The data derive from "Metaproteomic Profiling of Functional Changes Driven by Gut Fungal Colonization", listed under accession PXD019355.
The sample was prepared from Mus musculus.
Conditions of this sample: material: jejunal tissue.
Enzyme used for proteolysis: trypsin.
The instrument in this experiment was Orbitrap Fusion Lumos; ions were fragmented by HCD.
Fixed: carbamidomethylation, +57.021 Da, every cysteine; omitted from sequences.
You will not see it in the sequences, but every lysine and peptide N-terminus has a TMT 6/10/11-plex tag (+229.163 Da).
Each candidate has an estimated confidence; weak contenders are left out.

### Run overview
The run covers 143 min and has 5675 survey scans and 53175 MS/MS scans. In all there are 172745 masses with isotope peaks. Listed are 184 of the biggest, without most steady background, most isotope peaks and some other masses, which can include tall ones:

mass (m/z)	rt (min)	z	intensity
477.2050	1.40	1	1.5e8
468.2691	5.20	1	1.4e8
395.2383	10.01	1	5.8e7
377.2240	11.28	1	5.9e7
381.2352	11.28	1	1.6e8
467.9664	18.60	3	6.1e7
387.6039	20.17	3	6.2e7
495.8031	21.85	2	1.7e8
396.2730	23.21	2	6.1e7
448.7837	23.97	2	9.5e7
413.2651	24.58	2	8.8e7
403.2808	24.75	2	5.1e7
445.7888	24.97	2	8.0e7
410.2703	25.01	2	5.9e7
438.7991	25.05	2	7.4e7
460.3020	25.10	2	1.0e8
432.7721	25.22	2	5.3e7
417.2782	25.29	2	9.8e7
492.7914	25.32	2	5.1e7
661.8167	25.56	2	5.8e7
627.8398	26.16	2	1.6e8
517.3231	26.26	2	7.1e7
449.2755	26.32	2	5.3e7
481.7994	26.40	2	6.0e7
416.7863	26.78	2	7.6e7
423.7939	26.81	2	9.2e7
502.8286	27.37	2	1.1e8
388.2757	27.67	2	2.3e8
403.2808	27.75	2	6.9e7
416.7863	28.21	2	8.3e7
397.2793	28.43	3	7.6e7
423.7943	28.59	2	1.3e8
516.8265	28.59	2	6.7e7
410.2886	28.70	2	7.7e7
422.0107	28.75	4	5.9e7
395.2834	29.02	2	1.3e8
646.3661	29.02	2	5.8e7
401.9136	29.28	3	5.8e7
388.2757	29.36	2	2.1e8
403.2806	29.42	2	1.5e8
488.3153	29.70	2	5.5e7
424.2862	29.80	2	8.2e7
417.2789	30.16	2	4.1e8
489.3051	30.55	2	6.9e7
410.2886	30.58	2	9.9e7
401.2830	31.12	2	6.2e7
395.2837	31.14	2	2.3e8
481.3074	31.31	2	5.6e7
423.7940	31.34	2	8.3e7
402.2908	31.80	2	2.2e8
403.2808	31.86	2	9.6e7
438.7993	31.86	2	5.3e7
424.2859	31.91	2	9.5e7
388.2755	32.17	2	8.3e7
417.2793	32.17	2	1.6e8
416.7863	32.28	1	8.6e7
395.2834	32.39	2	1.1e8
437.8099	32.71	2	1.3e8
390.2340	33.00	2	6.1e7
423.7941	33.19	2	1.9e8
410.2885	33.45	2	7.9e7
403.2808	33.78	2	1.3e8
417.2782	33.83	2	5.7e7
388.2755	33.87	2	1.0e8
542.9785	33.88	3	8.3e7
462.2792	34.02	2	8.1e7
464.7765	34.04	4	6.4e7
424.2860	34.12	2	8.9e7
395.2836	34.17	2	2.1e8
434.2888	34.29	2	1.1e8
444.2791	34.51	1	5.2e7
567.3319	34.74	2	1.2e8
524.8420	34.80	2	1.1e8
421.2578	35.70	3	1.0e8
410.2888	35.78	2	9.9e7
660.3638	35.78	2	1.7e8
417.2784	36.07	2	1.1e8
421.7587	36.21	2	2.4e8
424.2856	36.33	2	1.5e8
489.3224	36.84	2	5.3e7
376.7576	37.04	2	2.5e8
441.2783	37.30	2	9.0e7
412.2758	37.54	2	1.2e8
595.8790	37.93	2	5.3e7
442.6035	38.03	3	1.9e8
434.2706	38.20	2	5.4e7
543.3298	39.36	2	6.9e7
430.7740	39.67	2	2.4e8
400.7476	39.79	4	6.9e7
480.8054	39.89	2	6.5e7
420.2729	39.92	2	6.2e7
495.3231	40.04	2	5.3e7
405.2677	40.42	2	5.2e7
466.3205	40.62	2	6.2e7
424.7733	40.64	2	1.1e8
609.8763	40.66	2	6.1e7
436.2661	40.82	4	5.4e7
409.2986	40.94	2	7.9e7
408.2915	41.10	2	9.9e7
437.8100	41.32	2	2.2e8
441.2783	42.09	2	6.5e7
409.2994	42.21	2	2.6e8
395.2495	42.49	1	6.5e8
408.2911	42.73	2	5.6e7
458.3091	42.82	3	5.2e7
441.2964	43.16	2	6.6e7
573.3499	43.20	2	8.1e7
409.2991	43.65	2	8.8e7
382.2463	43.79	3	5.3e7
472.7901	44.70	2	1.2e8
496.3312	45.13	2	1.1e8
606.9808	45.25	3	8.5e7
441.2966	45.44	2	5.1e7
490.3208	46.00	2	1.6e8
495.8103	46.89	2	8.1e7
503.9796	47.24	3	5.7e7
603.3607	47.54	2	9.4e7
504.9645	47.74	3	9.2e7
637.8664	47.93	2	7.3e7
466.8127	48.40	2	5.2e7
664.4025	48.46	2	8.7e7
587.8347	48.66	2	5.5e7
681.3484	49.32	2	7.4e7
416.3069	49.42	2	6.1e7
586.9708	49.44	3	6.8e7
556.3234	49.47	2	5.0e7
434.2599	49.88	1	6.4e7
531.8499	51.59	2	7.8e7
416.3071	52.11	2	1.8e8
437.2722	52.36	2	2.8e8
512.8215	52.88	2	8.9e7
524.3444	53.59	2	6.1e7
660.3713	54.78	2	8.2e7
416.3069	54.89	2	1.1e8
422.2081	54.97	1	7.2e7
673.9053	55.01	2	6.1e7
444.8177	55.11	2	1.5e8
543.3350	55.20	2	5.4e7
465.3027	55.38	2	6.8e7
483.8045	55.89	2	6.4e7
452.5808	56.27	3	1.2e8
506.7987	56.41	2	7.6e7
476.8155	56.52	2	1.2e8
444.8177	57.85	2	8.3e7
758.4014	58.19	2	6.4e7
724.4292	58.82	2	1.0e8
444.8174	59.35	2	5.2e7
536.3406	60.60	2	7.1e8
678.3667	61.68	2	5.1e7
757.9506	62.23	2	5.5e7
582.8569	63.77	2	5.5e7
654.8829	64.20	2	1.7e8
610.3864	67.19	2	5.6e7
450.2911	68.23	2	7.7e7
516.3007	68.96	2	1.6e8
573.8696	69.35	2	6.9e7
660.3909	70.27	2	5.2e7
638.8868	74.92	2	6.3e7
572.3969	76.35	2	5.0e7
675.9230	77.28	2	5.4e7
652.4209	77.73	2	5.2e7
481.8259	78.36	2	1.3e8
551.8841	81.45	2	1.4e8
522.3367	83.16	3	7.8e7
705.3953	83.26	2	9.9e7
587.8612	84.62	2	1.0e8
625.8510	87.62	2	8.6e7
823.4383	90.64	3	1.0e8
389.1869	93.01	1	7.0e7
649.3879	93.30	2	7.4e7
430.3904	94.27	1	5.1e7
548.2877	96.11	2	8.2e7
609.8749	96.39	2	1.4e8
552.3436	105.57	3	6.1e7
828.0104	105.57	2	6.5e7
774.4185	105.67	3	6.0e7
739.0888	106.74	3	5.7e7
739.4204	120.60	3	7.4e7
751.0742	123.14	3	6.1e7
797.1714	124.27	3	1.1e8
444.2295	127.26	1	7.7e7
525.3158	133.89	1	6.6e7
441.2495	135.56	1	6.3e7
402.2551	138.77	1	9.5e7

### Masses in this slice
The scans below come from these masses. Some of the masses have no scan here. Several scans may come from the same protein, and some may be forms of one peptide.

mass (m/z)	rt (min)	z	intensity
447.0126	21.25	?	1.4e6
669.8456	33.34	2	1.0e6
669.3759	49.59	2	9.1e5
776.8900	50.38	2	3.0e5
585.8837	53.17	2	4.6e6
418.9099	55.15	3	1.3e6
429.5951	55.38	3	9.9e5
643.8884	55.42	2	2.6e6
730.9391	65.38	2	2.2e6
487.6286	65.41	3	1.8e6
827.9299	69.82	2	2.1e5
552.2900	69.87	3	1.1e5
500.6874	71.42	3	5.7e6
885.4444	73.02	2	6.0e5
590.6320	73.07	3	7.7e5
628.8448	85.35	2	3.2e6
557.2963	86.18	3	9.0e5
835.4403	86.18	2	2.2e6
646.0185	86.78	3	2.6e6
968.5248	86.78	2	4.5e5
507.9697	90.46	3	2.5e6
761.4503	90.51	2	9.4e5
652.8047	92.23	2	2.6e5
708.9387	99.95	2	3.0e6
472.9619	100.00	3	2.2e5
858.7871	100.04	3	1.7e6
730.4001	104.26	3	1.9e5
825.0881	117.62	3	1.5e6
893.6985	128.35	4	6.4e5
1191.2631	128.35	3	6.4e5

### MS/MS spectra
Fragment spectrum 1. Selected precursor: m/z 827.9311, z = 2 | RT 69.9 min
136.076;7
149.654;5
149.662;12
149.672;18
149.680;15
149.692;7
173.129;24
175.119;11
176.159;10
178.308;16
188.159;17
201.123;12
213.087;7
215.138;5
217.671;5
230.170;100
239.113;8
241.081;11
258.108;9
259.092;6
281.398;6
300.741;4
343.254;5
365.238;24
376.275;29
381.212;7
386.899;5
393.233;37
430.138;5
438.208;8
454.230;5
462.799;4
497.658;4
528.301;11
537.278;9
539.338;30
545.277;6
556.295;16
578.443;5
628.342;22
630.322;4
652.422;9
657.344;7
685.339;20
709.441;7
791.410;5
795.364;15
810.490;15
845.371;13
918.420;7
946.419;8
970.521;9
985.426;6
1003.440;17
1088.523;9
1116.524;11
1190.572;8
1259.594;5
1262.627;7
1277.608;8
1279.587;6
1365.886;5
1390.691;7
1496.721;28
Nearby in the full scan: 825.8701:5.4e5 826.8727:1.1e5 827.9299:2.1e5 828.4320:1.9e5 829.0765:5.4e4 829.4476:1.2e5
Fragment matches: 136.076 = Y immonium; 230.170 = cleaved tag; 365.238 = a1; 376.275 = y1; 393.233 = b1; 528.301 = a2; 539.338 = y2; 556.295 = b2; 652.422 = y3; 657.344 = a3; 685.339 = b3; 709.441 = y4; 810.490 = y5; 845.371 = b4; 918.420 = a5; 946.419 = b5; 970.521 = y6; 985.426 = b6-H2O; 1003.440 = b6; 1088.523 = a7; 1116.524 = b7; 1262.627 = y8; 1279.587 = b8
Assignment: YYECTGIYK
Estimated confidence: 99%
Source protein: Neprilysin (Mme, Q61391)

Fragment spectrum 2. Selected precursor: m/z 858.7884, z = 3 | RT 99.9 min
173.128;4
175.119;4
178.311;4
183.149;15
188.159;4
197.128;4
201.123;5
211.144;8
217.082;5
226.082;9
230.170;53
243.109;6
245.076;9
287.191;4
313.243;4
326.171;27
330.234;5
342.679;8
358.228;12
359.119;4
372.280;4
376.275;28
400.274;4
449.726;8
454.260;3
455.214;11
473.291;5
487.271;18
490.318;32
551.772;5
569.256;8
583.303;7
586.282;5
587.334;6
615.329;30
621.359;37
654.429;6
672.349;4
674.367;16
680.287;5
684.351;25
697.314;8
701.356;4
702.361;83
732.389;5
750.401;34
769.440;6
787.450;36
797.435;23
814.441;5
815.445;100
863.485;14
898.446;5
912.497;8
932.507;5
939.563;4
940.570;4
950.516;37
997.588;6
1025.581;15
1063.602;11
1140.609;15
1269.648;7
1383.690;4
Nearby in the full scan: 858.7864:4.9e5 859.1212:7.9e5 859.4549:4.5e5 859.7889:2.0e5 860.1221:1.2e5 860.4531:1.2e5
Fragment matches: 173.128 = int. SL-CO; 183.149 = int. LP-CO; 201.123 = int. SL; 211.144 = int. LP; 217.082 = int. DE-CO; 230.170 = cleaved tag; 243.109 = int. NQ; 245.076 = int. DE; 326.171 = int. PID; 330.234 = a1; 358.228 = b1; 359.119 = int. DEN; 376.275 = y1; 455.214 = int. PIDE; 473.291 = y2-NH3; 487.271 = b2; 490.318 = y2; 569.256 = int. PIDEN; 587.334 = a3; 615.329 = b3; 621.359 = y3; 674.367 = a4; 684.351 = b4-H2O; 697.314 = int. PIDENQ; 702.361 = b4; 732.389 = y4-H2O; 750.401 = y4; 787.450 = a5; 797.435 = b5-H2O; 815.445 = b5; 863.485 = y5; 912.497 = b6; 932.507 = y6-H2O; 950.516 = y6; 997.588 = a7; 1025.581 = b7; 1063.602 = y7; 1140.609 = b8; 1269.648 = b9; 1383.690 = b10
Assignment: QEQSLPIDENQLSLEMNK
Estimated confidence: 99%
Source protein: Neprilysin (Mme, Q61391)

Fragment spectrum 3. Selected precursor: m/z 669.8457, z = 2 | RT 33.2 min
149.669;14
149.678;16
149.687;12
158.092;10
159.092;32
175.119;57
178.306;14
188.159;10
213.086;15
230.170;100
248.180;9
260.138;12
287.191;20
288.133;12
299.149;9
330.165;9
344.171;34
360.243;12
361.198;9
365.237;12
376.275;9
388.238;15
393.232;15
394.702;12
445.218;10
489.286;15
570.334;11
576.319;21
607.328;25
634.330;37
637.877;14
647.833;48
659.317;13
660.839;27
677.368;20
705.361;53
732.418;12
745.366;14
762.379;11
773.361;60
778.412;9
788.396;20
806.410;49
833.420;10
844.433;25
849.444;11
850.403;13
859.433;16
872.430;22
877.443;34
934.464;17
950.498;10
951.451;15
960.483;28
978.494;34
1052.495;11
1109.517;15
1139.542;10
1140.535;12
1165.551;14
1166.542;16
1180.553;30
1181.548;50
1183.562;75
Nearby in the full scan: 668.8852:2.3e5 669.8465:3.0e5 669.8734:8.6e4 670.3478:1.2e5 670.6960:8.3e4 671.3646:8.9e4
Fragment matches: 158.092 = y1-NH3; 159.092 = W immonium; 175.119 = y1; 230.170 = cleaved tag; 260.138 = int. TW-CO; 287.191 = b1; 288.133 = int. TW; 344.171 = y2-NH3; 360.243 = a2; 361.198 = y2; 388.238 = b2; 445.218 = y3-NH3; 489.286 = b3; 576.319 = b4; 634.330 = y5; 660.839 = prec-H2O++; 677.368 = a5; 705.361 = b5; 745.366 = y6-H2O; 778.412 = a6; 788.396 = b6-H2O; 806.410 = b6; 849.444 = a7; 850.403 = y7; 859.433 = b7-H2O; 877.443 = b7; 950.498 = a8; 951.451 = y8; 960.483 = b8-H2O; 978.494 = b8; 1052.495 = y9
Assignment: GTTSETATWR
Estimated confidence: 99%
Source protein: Neprilysin (Mme, Q61391)

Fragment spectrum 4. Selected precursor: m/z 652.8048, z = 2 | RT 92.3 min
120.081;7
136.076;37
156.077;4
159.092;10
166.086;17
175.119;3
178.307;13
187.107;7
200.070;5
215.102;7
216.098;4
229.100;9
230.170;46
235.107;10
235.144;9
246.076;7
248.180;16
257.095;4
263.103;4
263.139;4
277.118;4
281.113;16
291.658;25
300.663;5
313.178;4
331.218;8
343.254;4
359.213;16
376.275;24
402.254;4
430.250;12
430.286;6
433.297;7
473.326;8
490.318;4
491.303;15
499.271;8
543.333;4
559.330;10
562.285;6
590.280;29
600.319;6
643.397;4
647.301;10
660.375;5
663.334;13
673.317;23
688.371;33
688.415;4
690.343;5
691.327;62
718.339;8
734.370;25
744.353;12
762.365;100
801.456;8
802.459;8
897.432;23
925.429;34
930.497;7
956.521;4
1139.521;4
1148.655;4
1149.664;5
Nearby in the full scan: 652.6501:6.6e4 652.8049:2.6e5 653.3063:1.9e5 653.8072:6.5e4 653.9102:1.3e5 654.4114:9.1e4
Fragment matches: 120.081 = F immonium; 136.076 = Y immonium; 166.086 = y1; 187.107 = int. VD-CO; 215.102 = int. VD; 230.170 = cleaved tag; 235.107 = int. AY; 235.144 = int. YV-CO; 263.103 = y2-H2O; 263.139 = int. YV; 281.113 = y2; 331.218 = a1; 359.213 = b1; 402.254 = a2; 430.250 = b2; 562.285 = a3; 590.280 = b3; 663.334 = a4; 673.317 = b4-H2O; 691.327 = b4; 734.370 = a5; 744.353 = b5-H2O; 762.365 = b5; 897.432 = a6; 925.429 = b6; 1139.521 = b8
Assignment: EACTAYVDF
Estimated confidence: 99%
Source protein: Neprilysin (Mme, Q61391)

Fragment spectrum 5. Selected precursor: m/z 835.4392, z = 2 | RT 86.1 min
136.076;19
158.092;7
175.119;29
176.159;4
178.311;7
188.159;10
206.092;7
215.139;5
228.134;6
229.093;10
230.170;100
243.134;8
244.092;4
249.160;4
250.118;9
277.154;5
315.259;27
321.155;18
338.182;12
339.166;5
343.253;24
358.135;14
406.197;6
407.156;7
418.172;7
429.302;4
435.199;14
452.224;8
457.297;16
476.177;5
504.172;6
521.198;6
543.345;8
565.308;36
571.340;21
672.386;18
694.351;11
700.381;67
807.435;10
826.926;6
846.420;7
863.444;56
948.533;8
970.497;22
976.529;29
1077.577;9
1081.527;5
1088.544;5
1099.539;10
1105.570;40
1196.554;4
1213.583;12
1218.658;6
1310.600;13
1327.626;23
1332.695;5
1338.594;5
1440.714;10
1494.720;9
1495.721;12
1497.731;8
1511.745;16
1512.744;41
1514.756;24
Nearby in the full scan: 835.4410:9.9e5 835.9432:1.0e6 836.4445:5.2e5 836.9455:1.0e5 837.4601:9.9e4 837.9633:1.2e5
Fragment matches: 136.076 = Y immonium; 158.092 = y1-NH3; 175.119 = y1; 215.139 = int. LE-CO; 228.134 = int. LN; 229.093 = int. NN; 230.170 = cleaved tag; 243.134 = int. LE; 244.092 = int. NE; 249.160 = int. YL-CO; 277.154 = int. YL; 315.259 = a1; 321.155 = y2-NH3; 338.182 = y2; 339.166 = y5-NH3++; 343.253 = b1; 358.135 = int. NNE; 406.197 = int. EYL; 407.156 = int. NEY; 429.302 = a2; 435.199 = y3-NH3; 452.224 = y3; 457.297 = b2; 521.198 = int. NNEY; 543.345 = a3; 565.308 = y4; 571.340 = b3; 672.386 = a4; 694.351 = y5; 700.381 = b4; 807.435 = y6; 826.926 = prec-NH3++; 846.420 = b5-NH3; 863.444 = b5; 948.533 = a6; 970.497 = y7; 976.529 = b6; 1077.577 = a7; 1081.527 = y8-H2O; 1088.544 = b7-NH3; 1099.539 = y8; 1105.570 = b7; 1196.554 = y9-NH3; 1213.583 = y9; 1218.658 = b8; 1310.600 = y10-NH3; 1327.626 = y10; 1332.695 = b9
Assignment: LNNEYLELNYR
Estimated confidence: 99%
Source protein: Neprilysin (Mme, Q61391)

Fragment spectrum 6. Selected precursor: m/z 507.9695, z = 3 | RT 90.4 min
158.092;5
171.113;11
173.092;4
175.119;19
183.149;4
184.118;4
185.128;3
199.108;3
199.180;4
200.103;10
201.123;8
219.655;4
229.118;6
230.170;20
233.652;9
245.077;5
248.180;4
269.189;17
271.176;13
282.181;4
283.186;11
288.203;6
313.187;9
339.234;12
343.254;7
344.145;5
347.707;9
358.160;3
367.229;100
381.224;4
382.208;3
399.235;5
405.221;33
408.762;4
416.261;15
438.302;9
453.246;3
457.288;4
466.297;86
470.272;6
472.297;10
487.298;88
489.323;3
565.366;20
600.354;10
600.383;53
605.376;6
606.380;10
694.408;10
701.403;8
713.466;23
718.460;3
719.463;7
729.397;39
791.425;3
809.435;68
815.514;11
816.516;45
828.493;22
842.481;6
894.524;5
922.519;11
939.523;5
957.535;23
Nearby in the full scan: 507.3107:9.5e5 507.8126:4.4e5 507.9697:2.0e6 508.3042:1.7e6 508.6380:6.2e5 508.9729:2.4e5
Fragment matches: 158.092 = y1-NH3; 175.119 = y1; 184.118 = b1++; 185.128 = int. IA; 200.103 = int. AQ; 201.123 = int. VE-CO; 229.118 = int. VE; 230.170 = cleaved tag; 233.652 = b2++; 245.077 = int. ED; 271.176 = y2-NH3; 283.186 = b3++; 288.203 = y2; 313.187 = int. IAQ; 339.234 = a1; 344.145 = int. VED; 347.707 = b4++; 358.160 = int. EDL; 367.229 = b1; 399.235 = y3-NH3; 405.221 = b5++; 416.261 = y3; 438.302 = a2; 466.297 = b2; 470.272 = y4-NH3; 487.298 = y4; 565.366 = b3; 600.383 = y5; 694.408 = b4; 713.466 = y6; 791.425 = b5-H2O; 809.435 = b5; 828.493 = y7; 894.524 = a6; 922.519 = b6; 939.523 = y8-H2O; 957.535 = y8
Assignment: HVVEDLIAQIR
Estimated confidence: 99%
Source protein: Neprilysin (Mme, Q61391)

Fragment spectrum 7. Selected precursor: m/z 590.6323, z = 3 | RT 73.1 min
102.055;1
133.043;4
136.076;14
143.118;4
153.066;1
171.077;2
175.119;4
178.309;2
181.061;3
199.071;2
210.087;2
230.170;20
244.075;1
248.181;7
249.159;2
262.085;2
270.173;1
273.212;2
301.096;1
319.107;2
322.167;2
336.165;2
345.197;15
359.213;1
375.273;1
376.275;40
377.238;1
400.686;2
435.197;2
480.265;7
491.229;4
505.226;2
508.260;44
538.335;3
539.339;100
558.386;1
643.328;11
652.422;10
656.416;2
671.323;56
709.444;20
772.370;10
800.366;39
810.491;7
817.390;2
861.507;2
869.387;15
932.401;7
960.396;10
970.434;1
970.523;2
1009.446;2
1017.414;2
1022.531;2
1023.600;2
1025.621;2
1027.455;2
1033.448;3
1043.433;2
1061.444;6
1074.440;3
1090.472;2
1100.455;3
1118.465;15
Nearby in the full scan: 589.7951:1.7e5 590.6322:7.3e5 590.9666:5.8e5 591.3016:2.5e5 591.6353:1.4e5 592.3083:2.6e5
Compared with scan 1, the neutral mass is about 115.03 Da heavier. The peaks in common include that scan's y1, y2, y3, y4, y5 and y6. Shifted by that mass: that scan's b1 to 508.260 (b2 here), b2 to 671.323 (b3 here), b3 to 800.366 (b4 here), b4 to 960.396 (b5 here), b5 to 1061.444 (b6 here).
Fragment matches: 102.055 = E immonium; 133.043 = C(cam) immonium; 136.076 = Y immonium; 230.170 = cleaved tag; 244.075 = int. CT-H2O; 262.085 = int. CT; 270.173 = y2++; 301.096 = int. CTG-H2O; 319.107 = int. CTG; 345.197 = b1; 376.275 = y1; 480.265 = a2; 508.260 = b2; 539.339 = y2; 643.328 = a3; 652.422 = y3; 671.323 = b3; 709.444 = y4; 772.370 = a4; 800.366 = b4; 810.491 = y5; 932.401 = a5; 960.396 = b5; 970.523 = y6; 1033.448 = a6; 1043.433 = b6-H2O; 1061.444 = b6; 1090.472 = a7; 1100.455 = b7-H2O; 1118.465 = b7
Assignment: DYYECTGIYK
Estimated confidence: 99%
Source protein: Neprilysin (Mme, Q61391)

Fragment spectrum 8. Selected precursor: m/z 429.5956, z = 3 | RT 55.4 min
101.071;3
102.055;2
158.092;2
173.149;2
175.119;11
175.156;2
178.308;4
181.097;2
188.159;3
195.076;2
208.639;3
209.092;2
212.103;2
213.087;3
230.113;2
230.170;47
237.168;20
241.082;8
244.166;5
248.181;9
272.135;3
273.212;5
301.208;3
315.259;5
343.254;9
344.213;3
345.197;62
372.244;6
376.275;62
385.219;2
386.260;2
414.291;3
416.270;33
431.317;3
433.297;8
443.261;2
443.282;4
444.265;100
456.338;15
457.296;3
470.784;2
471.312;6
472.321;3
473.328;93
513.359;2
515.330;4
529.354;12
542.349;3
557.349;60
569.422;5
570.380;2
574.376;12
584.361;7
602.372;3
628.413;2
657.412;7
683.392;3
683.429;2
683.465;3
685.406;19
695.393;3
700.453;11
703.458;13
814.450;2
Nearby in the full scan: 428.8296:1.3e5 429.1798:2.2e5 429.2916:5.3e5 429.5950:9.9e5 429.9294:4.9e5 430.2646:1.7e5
Fragment matches: 101.071 = Q immonium; 102.055 = E immonium; 230.170 = cleaved tag; 237.168 = y2++; 345.197 = b1; 376.275 = y1; 416.270 = a2; 444.265 = b2; 473.328 = y2; 529.354 = a3; 557.349 = b3; 584.361 = y3-H2O; 602.372 = y3; 657.412 = a4; 685.406 = b4; 814.450 = b5
Assignment: DVLQEPK
Estimated confidence: 98%
Source protein: Neprilysin (Mme, Q61391)

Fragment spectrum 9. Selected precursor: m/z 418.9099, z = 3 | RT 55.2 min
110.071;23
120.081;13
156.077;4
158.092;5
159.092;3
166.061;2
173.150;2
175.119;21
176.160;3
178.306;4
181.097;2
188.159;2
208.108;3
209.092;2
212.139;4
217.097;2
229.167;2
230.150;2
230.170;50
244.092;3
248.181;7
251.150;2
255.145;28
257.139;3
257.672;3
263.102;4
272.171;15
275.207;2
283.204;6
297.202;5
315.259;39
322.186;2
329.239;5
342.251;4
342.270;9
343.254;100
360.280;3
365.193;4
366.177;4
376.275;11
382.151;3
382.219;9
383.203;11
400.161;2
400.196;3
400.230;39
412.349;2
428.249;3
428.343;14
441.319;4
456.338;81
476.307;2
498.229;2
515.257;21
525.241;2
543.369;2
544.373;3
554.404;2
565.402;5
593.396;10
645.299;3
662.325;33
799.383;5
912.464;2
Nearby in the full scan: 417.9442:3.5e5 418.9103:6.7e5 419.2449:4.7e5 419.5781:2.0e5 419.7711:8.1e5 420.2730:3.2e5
Fragment matches: 110.071 = H immonium; 120.081 = F immonium; 158.092 = y1-NH3; 175.119 = y1; 230.170 = cleaved tag; 244.092 = int. DQ; 251.150 = int. IH; 255.145 = y2-NH3; 263.102 = int. FD; 272.171 = y2; 297.202 = b3++; 315.259 = a1; 343.254 = b1; 382.219 = y3-H2O; 383.203 = y3-NH3; 400.161 = int. HFD; 400.196 = y6++; 400.230 = y3; 428.249 = b5++; 428.343 = a2; 456.338 = b2; 498.229 = y4-NH3; 515.257 = y4; 565.402 = a3; 593.396 = b3; 645.299 = y5-NH3; 662.325 = y5; 799.383 = y6; 912.464 = y7
Assignment: IIHFDQPR
Estimated confidence: 99%
Source protein: Neprilysin (Mme, Q61391)

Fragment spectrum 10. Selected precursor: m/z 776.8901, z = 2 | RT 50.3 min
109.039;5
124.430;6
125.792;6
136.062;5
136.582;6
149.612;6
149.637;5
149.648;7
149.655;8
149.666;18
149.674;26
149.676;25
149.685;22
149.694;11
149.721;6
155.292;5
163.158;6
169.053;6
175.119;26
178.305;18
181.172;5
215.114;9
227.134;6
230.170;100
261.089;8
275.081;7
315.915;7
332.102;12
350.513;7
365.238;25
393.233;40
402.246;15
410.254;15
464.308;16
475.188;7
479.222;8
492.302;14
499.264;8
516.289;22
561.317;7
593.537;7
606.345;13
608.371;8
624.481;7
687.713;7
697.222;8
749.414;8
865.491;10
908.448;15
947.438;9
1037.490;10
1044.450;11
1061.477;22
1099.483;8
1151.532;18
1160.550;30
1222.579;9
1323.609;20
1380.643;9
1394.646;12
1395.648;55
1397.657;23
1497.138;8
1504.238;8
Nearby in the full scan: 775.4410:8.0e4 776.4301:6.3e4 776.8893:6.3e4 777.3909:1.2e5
Fragment matches: 175.119 = y1; 215.114 = y2-NH3; 230.170 = cleaved tag; 365.238 = a1; 393.233 = b1; 402.246 = y4; 464.308 = a2; 492.302 = b2; 499.264 = y5-NH3; 516.289 = y5; 606.345 = b3; 908.448 = b6; 947.438 = y9; 1037.490 = b7; 1044.450 = y10-NH3; 1061.477 = y10; 1151.532 = b8; 1160.550 = y11; 1222.579 = b9
Assignment: YVNGNMENAVGR
Estimated confidence: 99%
Source protein: Neprilysin (Mme, Q61391)

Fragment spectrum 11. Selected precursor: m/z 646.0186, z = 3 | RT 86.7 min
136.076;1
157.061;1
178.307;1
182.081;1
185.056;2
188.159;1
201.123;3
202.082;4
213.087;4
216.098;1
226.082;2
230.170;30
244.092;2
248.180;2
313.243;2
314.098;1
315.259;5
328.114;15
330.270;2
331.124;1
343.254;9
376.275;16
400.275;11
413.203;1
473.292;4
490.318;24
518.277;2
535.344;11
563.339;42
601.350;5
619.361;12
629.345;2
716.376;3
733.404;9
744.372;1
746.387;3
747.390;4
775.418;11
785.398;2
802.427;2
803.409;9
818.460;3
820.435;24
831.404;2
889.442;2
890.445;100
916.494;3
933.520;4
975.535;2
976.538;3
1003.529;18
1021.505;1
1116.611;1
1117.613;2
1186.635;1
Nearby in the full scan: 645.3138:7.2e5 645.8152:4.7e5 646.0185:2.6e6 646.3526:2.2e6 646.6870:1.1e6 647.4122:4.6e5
Fragment matches: 136.076 = Y immonium; 201.123 = int. IS; 202.082 = int. SN; 213.087 = int. PD; 216.098 = int. NE-CO; 226.082 = int. NE-H2O; 230.170 = cleaved tag; 244.092 = int. NE; 315.259 = a1; 328.114 = int. PDD; 331.124 = int. SNE; 343.254 = b1; 376.275 = y1; 400.275 = b2; 473.292 = y2-NH3; 490.318 = y2; 535.344 = a3; 563.339 = b3; 601.350 = y3-H2O; 619.361 = y3; 716.376 = y4-NH3; 733.404 = y4; 775.418 = b5; 802.427 = y5-H2O; 803.409 = y5-NH3; 820.435 = y5; 890.445 = b6; 916.494 = y6-NH3; 933.520 = y6; 975.535 = a7; 976.538 = a7 M+1; 1003.529 = b7; 1116.611 = b8
Assignment: IGYPDDIISNENK
Estimated confidence: 99%
Source protein: Neprilysin (Mme, Q61391)

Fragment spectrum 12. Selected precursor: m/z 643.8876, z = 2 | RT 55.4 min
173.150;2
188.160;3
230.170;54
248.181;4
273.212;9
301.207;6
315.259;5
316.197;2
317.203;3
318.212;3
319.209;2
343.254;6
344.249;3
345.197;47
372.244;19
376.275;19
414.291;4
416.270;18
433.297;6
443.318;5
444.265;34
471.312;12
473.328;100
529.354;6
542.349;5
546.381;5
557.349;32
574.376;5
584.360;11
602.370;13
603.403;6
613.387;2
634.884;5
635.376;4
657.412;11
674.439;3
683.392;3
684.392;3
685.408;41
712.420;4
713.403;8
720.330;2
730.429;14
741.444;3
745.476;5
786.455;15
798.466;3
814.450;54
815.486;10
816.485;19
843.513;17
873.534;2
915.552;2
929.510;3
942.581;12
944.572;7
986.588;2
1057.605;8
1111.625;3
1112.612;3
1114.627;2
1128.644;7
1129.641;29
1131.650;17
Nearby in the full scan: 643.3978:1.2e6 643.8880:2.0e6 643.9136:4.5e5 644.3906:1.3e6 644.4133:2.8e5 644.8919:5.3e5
The same neutral mass as scan 8, in a different charge state and at about the same time. Shared peaks include scan 8's b1, b2, b3, b4, b5, y1, y2 and y3.
Fragment matches: 230.170 = cleaved tag; 317.203 = a1; 345.197 = b1; 376.275 = y1; 416.270 = a2; 444.265 = b2; 473.328 = y2; 529.354 = a3; 557.349 = b3; 584.360 = y3-H2O; 602.370 = y3; 634.884 = prec-H2O++; 635.376 = prec-NH3++; 657.412 = a4; 685.408 = b4; 712.420 = y4-H2O; 713.403 = y4-NH3; 730.429 = y4; 786.455 = a5; 814.450 = b5; 843.513 = y5; 942.581 = y6
Assignment: DVLQEPK
Estimated confidence: 99%
Source protein: Neprilysin (Mme, Q61391)
Likely interfering peptide: AAVPDAVGK, 2+, precursor 643.40. Ions: 372.244 = b2; 433.297 = y2; 471.312 = b3; 603.403 = y4; 683.392 = b5; 815.486 = y6

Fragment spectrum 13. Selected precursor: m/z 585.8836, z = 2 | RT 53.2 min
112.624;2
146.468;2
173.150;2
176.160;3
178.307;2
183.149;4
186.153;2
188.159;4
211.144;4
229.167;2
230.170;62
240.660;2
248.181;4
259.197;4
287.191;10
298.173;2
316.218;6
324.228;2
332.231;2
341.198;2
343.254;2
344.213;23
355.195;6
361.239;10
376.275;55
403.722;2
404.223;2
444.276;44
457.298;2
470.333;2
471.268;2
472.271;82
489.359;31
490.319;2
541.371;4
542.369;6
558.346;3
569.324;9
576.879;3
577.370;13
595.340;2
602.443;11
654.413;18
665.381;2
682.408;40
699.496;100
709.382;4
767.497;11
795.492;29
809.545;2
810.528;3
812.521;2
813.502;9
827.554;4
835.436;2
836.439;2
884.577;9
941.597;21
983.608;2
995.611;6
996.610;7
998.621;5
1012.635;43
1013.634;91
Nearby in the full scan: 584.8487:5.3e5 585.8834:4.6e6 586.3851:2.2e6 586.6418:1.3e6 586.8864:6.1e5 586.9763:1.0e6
Fragment matches: 183.149 = int. PL-CO; 211.144 = int. PL; 230.170 = cleaved tag; 259.197 = a1; 287.191 = b1; 316.218 = a2; 324.228 = int. PLL; 344.213 = b2; 376.275 = y1; 444.276 = a3; 472.271 = b3; 489.359 = y2; 569.324 = b4; 576.879 = prec-H2O++; 577.370 = prec-NH3++; 602.443 = y3; 654.413 = a5; 665.381 = b5-NH3; 682.408 = b5; 699.496 = y4; 767.497 = a6; 795.492 = b6; 810.528 = y5-NH3; 827.554 = y5; 884.577 = y6
Assignment: GGQPLLK
Estimated confidence: 99%
Source protein: Neprilysin (Mme, Q61391)

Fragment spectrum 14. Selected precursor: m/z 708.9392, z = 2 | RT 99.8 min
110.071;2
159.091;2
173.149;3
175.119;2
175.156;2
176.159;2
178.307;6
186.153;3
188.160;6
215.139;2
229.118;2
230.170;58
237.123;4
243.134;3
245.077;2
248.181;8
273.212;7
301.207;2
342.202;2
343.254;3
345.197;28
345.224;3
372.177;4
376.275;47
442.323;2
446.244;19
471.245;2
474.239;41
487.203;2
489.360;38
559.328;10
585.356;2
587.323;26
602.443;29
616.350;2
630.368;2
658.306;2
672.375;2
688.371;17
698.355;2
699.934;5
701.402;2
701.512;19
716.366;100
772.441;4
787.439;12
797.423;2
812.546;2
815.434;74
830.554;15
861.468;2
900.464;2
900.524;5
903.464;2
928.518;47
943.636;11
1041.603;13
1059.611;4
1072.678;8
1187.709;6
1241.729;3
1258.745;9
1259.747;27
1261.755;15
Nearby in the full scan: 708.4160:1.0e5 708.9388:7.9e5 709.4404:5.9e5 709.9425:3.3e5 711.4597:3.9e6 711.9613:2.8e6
Fragment matches: 215.139 = int. EL-CO; 229.118 = int. EV; 230.170 = cleaved tag; 243.134 = int. EL; 342.202 = int. LEV; 345.197 = b1; 372.177 = int. ELE; 376.275 = y1; 446.244 = a2; 471.245 = int. ELEV; 474.239 = b2; 489.360 = y2; 559.328 = a3; 587.323 = b3; 602.443 = y3; 688.371 = a4; 698.355 = b4-H2O; 699.934 = prec-H2O++; 701.512 = y4; 716.366 = b4; 787.439 = a5; 797.423 = b5-H2O; 812.546 = y5-H2O; 815.434 = b5; 830.554 = y5; 900.524 = a6; 928.518 = b6; 943.636 = y6; 1041.603 = b7; 1072.678 = y7
Assignment: DELEVILK
Estimated confidence: 99%
Source protein: Neprilysin (Mme, Q61391) (or a close relative)

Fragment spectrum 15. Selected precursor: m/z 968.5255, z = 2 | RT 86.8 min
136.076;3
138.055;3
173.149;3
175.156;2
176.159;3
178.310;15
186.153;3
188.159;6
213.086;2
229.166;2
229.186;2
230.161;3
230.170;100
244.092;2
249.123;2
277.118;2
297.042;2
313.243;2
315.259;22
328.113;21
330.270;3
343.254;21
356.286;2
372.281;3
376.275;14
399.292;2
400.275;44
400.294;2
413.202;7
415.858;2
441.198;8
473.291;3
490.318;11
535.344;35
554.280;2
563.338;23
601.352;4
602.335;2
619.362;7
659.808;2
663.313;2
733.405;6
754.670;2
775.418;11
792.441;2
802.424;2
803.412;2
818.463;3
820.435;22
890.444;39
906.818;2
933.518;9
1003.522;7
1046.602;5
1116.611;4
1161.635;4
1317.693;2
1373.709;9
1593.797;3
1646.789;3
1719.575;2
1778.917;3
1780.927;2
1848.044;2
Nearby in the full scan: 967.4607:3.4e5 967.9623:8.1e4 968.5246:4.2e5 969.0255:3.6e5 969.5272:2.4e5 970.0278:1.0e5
The same neutral mass as scan 11, in a different charge state and at about the same time. The peaks in common include scan 11's b7, b8, y1, y2, y3, y4, y5 and y6.
Fragment matches: 136.076 = Y immonium; 213.086 = int. PD; 230.170 = cleaved tag; 244.092 = int. NE; 315.259 = a1; 328.113 = int. PDD; 343.254 = b1; 372.281 = a2; 376.275 = y1; 400.275 = b2; 441.198 = int. PDDI; 473.291 = y2-NH3; 490.318 = y2; 535.344 = a3; 554.280 = int. PDDII; 563.338 = b3; 601.352 = y3-H2O; 602.335 = y3-NH3; 619.362 = y3; 733.405 = y4; 775.418 = b5; 802.424 = y5-H2O; 803.412 = y5-NH3; 820.435 = y5; 890.444 = b6; 933.518 = y6; 1003.522 = b7; 1046.602 = y7; 1116.611 = b8; 1161.635 = y8; 1317.693 = b10; 1373.709 = y10; 1593.797 = y12
Assignment: IGYPDDIISNENK
Estimated confidence: 99%
Source protein: Neprilysin (Mme, Q61391)

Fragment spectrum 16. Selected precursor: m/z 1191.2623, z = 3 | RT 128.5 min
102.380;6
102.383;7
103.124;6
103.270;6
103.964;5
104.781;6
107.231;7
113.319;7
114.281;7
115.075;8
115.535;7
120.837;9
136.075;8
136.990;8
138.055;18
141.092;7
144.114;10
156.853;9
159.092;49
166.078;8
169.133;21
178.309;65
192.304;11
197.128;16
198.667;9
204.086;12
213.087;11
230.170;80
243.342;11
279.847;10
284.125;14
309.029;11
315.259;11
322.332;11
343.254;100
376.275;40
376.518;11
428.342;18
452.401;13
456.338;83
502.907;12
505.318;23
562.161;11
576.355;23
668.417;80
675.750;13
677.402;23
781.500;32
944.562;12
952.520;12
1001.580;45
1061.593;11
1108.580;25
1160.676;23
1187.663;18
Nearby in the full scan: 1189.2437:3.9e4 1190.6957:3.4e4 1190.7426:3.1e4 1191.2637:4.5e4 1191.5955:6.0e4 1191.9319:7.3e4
Fragment matches: 136.075 = Y immonium; 159.092 = W immonium; 169.133 = int. PV-CO; 197.128 = int. PV; 213.087 = int. PD; 230.170 = cleaved tag; 315.259 = a1; 343.254 = b1; 376.275 = y1; 428.342 = a2; 456.338 = b2; 505.318 = y2; 576.355 = y3; 668.417 = b4; 677.402 = y4; 781.500 = b5; 944.562 = b6; 1001.580 = b7; 1108.580 = y8; 1187.663 = b8
Assignment: LLPDIYGWPVASDNWDQTYGTSWTAEK
Estimated confidence: 90%
Source protein: Neprilysin (Mme, Q61391)

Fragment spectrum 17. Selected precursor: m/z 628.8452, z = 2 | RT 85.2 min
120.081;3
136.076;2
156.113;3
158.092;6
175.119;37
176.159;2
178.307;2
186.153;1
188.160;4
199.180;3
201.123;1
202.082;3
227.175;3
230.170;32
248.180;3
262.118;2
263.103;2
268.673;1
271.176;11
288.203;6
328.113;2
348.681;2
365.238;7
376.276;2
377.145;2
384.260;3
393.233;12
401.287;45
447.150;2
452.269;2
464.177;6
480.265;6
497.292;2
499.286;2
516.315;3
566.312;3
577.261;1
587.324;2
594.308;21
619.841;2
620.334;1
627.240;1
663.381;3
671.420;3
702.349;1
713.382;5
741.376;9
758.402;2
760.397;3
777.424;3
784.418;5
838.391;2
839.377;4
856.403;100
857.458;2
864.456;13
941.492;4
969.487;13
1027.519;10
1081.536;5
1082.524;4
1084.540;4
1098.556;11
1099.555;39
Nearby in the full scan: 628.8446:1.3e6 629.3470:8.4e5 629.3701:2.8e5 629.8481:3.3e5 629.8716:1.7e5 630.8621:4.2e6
Fragment matches: 120.081 = F immonium; 136.076 = Y immonium; 158.092 = y1-NH3; 175.119 = y1; 199.180 = int. IL-CO; 202.082 = int. SN; 227.175 = int. IL; 230.170 = cleaved tag; 262.118 = int. NF; 263.103 = int. FD; 271.176 = y2-NH3; 288.203 = y2; 365.238 = a1; 377.145 = int. NFD; 384.260 = y3-NH3; 393.233 = b1; 401.287 = y3; 452.269 = a2; 464.177 = int. SNFD; 480.265 = b2; 499.286 = y4-NH3; 516.315 = y4; 566.312 = a3; 594.308 = b3; 619.841 = prec-H2O++; 620.334 = prec-NH3++; 663.381 = y5; 713.382 = a4; 741.376 = b4; 760.397 = y6-NH3; 777.424 = y6; 838.391 = b5-H2O; 839.377 = b5-NH3; 856.403 = b5; 864.456 = y7; 941.492 = a6; 969.487 = b6
Assignment: YSNFDILR
Estimated confidence: 99%
Source protein: Neprilysin (Mme, Q61391)

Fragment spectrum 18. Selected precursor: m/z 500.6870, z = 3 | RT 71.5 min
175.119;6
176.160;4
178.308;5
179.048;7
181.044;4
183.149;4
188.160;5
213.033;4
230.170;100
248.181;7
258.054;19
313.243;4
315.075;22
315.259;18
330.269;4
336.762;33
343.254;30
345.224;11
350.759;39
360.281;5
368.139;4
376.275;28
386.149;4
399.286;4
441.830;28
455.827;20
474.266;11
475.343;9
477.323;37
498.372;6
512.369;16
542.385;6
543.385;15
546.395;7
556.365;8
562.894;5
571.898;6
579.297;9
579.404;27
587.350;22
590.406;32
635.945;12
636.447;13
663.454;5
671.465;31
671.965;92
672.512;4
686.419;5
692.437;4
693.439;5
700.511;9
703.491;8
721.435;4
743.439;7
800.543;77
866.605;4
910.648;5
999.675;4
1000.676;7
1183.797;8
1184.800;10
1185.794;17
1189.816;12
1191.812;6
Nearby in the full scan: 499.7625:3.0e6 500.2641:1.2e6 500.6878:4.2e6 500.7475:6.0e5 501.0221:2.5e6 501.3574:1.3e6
Fragment matches: 230.170 = cleaved tag; 315.259 = a1; 343.254 = b1; 350.759 = b2++; 376.275 = y1; 399.286 = b3++; 455.827 = b4++; 477.323 = y2; 512.369 = b5++; 562.894 = b6++; 579.404 = y6++; 590.406 = y3; 672.512 = a2; 700.511 = b2; 703.491 = y4; 800.543 = y5; 910.648 = b4
Assignment: LKPILTK
Estimated confidence: 99%
Source protein: Neprilysin (Mme, Q61391)

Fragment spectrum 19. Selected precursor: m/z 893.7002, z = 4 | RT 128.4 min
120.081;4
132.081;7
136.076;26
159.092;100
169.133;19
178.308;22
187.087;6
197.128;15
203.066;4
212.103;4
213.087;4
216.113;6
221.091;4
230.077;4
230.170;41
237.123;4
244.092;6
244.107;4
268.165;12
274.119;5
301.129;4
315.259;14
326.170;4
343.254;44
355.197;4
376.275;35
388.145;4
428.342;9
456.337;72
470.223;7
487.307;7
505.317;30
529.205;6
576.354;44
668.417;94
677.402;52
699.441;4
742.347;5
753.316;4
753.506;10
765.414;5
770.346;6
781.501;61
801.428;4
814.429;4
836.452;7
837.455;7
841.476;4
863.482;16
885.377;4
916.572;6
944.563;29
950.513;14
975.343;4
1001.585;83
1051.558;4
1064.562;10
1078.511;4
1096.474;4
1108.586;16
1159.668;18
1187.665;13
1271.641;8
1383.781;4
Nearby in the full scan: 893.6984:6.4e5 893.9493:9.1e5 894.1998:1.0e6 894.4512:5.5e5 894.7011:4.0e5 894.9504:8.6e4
The same neutral mass as scan 16, in a different charge state and at about the same time. Shared peaks include scan 16's b6, b7, b8, y1, y2, y3, y4 and y8.
Fragment matches: 136.076 = Y immonium; 159.092 = W immonium; 169.133 = int. PV-CO; 197.128 = int. PV; 203.066 = int. SD; 213.087 = int. PD; 216.113 = int. GW-CO; 221.091 = int. YG; 230.077 = int. DN; 230.170 = cleaved tag; 244.092 = int. DQ; 244.107 = int. GW; 268.165 = int. PVA; 274.119 = int. SW; 301.129 = int. NW; 315.259 = a1; 326.170 = int. LPD; 343.254 = b1; 355.197 = int. PVAS; 376.275 = y1; 388.145 = int. ASDN; 428.342 = a2; 456.337 = b2; 470.223 = int. PVASD; 487.307 = y2-H2O; 505.317 = y2; 576.354 = y3; 668.417 = b4; 677.402 = y4; 753.506 = a5; 781.501 = b5; 863.482 = y5; 916.572 = a6; 944.563 = b6; 950.513 = y6; 1001.585 = b7; 1051.558 = y7; 1108.586 = y8; 1159.668 = a8; 1187.665 = b8; 1271.641 = y9; 1383.781 = b10
Assignment: LLPDIYGWPVASDNWDQTYGTSWTAEK
Estimated confidence: 99%
Source protein: Neprilysin (Mme, Q61391)

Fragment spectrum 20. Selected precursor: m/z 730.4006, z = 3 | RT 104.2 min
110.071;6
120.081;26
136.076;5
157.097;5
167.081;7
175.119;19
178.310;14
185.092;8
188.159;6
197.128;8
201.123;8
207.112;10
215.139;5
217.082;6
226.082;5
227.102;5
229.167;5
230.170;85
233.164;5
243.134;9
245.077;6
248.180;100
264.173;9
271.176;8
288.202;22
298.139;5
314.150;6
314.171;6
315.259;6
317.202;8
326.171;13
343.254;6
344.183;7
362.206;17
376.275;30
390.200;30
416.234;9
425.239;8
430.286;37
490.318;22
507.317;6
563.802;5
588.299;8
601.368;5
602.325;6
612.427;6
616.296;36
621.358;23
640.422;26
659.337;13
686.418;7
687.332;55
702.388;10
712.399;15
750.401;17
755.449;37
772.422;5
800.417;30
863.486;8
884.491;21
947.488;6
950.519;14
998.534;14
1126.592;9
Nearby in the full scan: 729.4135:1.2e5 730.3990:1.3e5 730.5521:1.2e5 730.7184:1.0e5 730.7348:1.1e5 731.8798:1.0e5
Compared with scan 2, this peptide measures about 385.16 Da lighter. The peaks in common include scan 2's y1, y2, y3, y4, y5 and y6. Moved by the same mass: scan 2's b4 to 317.202 (b1 here), b5 to 430.286 (b2 here), b7 to 640.422 (b4 here), b8 to 755.449 (b5 here), b9 to 884.491 (b6 here).
Fragment matches: 230.170 = cleaved tag; 317.202 = b1; 326.171 = int. PID; 376.275 = y1; 430.286 = b2; 490.318 = y2; 612.427 = a4; 621.358 = y3; 640.422 = b4; 750.401 = y4; 755.449 = b5; 863.486 = y5; 884.491 = b6; 950.519 = y6; 998.534 = b7; 1126.592 = b8
Assignment: SLPIDENQLSLEMNK
Estimated confidence: 99%
Source protein: Neprilysin (Mme, Q61391)

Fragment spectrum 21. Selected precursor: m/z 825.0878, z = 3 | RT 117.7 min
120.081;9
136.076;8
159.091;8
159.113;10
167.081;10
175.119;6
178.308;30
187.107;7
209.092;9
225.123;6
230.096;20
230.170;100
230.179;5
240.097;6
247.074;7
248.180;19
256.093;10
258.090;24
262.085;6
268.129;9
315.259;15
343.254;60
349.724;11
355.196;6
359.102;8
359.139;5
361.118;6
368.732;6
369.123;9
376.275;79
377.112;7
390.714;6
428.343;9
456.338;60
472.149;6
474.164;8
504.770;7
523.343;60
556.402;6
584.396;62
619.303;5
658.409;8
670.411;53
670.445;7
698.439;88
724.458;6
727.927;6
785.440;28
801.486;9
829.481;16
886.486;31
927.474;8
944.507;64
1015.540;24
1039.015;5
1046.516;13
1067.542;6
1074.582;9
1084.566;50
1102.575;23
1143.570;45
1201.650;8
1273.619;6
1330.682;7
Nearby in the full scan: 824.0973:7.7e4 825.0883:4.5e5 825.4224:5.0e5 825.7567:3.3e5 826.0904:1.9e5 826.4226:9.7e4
Fragment matches: 120.081 = F immonium; 159.113 = int. SV-CO; 187.107 = int. SV; 230.096 = int. PC-CO; 230.170 = cleaved tag; 247.074 = int. MD; 258.090 = int. PC; 262.085 = int. CT; 315.259 = a1; 343.254 = b1; 359.102 = int. CTD-H2O; 359.139 = int. PCT; 361.118 = int. NMD; 376.275 = y1; 377.112 = int. CTD; 428.343 = a2; 456.338 = b2; 474.164 = int. PCTD; 523.343 = y2; 556.402 = a3; 584.396 = b3; 670.411 = y3; 670.445 = a4; 698.439 = b4; 785.440 = y4; 801.486 = a5; 829.481 = b5; 886.486 = y5; 927.474 = b6-NH3; 944.507 = b6; 1015.540 = b7; 1046.516 = y6; 1074.582 = a8; 1084.566 = b8-H2O; 1102.575 = b8; 1143.570 = y7; 1201.650 = b9; 1330.682 = b10
Assignment: LIQNMDASVEPCTDFFK
Estimated confidence: 99%
Source protein: Neprilysin (Mme, Q61391)

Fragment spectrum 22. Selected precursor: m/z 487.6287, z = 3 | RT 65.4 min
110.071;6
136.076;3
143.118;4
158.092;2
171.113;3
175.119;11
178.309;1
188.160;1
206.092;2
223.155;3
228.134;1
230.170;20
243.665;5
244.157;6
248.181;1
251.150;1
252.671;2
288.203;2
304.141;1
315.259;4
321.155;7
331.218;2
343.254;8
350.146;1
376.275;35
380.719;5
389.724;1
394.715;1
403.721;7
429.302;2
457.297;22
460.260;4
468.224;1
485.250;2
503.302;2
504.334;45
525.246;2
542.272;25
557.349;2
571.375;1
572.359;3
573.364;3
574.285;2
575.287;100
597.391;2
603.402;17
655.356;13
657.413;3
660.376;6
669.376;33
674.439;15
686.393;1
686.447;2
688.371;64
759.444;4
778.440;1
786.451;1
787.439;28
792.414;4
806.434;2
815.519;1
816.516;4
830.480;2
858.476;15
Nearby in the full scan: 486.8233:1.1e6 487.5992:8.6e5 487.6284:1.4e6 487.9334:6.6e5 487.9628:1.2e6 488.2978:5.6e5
Fragment matches: 143.118 = int. VA-CO; 171.113 = int. VA; 228.134 = int. VQ; 230.170 = cleaved tag; 244.157 = y2-NH3++; 252.671 = y2++; 331.218 = b1; 376.275 = y1; 460.260 = b2; 504.334 = y2; 575.287 = b3; 603.402 = y3; 657.413 = y4-NH3; 660.376 = a4; 674.439 = y4; 688.371 = b4; 759.444 = a5; 787.439 = b5; 830.480 = a6; 858.476 = b6
Assignment: TEDIVAVQK
Estimated confidence: 99%
Source protein: Neprilysin (Mme, Q61391)
Likely interfering peptide: INPDHIGFYR, 3+, precursor 487.60. Ions: 175.119 = y1; 457.297 = b2; 485.250 = y3; 542.272 = y4; 655.356 = y5; 669.376 = b4; 792.414 = y6; 806.434 = b5

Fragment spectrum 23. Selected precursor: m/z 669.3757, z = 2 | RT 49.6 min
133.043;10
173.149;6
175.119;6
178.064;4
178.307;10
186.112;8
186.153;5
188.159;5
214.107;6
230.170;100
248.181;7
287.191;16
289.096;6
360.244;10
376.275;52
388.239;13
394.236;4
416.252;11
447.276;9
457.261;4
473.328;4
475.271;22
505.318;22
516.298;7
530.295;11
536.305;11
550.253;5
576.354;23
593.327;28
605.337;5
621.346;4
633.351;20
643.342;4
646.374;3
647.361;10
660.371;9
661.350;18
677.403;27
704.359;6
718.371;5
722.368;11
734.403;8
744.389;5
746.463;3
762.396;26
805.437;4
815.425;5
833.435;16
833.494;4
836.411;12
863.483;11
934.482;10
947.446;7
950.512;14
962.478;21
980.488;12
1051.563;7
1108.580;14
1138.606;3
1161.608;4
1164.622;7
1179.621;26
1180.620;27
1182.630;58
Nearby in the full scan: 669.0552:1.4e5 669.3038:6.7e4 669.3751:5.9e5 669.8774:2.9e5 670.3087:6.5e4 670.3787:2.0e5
Relative to scan 16, the neutral mass is about 2234.03 Da lighter. Recurring here: scan 16's y1, y2, y3 and y4.
Fragment matches: 230.170 = cleaved tag; 287.191 = b1; 360.244 = a2; 376.275 = y1; 388.239 = b2; 447.276 = a3; 457.261 = b3-H2O; 475.271 = b3; 505.318 = y2; 576.354 = y3; 633.351 = a4; 643.342 = b4-H2O; 660.371 = prec-H2O++; 661.350 = b4; 677.403 = y4; 734.403 = a5; 744.389 = b5-H2O; 762.396 = b5; 805.437 = a6; 815.425 = b6-H2O; 833.435 = b6; 863.483 = y5; 934.482 = a7; 950.512 = y6; 962.478 = b7; 1051.563 = y7
Assignment: GTSWTAEK
Estimated confidence: 99%
Source protein: Neprilysin (Mme, Q61391)

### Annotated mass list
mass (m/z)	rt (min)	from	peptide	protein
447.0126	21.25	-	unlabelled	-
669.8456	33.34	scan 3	GTTSETATWR	Mme
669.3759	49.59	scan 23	GTSWTAEK	Mme
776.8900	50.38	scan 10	YVNGNMENAVGR	Mme
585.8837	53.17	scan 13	GGQPLLK	Mme
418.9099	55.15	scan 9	IIHFDQPR	Mme
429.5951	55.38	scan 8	DVLQEPK	Mme
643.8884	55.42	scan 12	DVLQEPK	Mme
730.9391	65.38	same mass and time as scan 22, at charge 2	TEDIVAVQK	Mme
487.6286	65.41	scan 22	TEDIVAVQK	Mme
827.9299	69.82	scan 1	YYECTGIYK	Mme
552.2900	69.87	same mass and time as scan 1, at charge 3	YYECTGIYK	Mme
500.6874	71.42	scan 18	LKPILTK	Mme
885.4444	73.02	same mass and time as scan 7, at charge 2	DYYECTGIYK	Mme
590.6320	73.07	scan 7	DYYECTGIYK	Mme
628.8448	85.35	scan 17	YSNFDILR	Mme
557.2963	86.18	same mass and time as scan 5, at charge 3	LNNEYLELNYR	Mme
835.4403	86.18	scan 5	LNNEYLELNYR	Mme
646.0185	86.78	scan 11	IGYPDDIISNENK	Mme
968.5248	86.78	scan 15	IGYPDDIISNENK	Mme
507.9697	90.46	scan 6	HVVEDLIAQIR	Mme
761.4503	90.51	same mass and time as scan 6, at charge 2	HVVEDLIAQIR	Mme
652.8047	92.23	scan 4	EACTAYVDF	Mme
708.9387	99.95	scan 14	DELEVILK	Mme (or a close relative)
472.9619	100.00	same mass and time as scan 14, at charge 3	DELEVILK	Mme (or a close relative)
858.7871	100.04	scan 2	QEQSLPIDENQLSLEMNK	Mme
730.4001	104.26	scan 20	SLPIDENQLSLEMNK	Mme
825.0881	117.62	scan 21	LIQNMDASVEPCTDFFK	Mme
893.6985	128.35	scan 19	LLPDIYGWPVASDNWDQTYGTSWTAEK	Mme
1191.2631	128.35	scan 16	LLPDIYGWPVASDNWDQTYGTSWTAEK	Mme

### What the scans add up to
- Scans 1, 2, 3, 4, 5, 6, 7, 8, 9, 10, 11, 12, 13, 14, 15, 16, 17, 18, 19, 20, 21, 22 and 23: 20 peptides of Neprilysin (Mme, Q61391). These scans cover residues 69-85, 104-135, 153-186, 216-223, 230-248, 258-275, 355-361, 400-409, 414-425, 438-448 and 480-503 of its 750 residues. 1 of the peptides could also come from a close relative.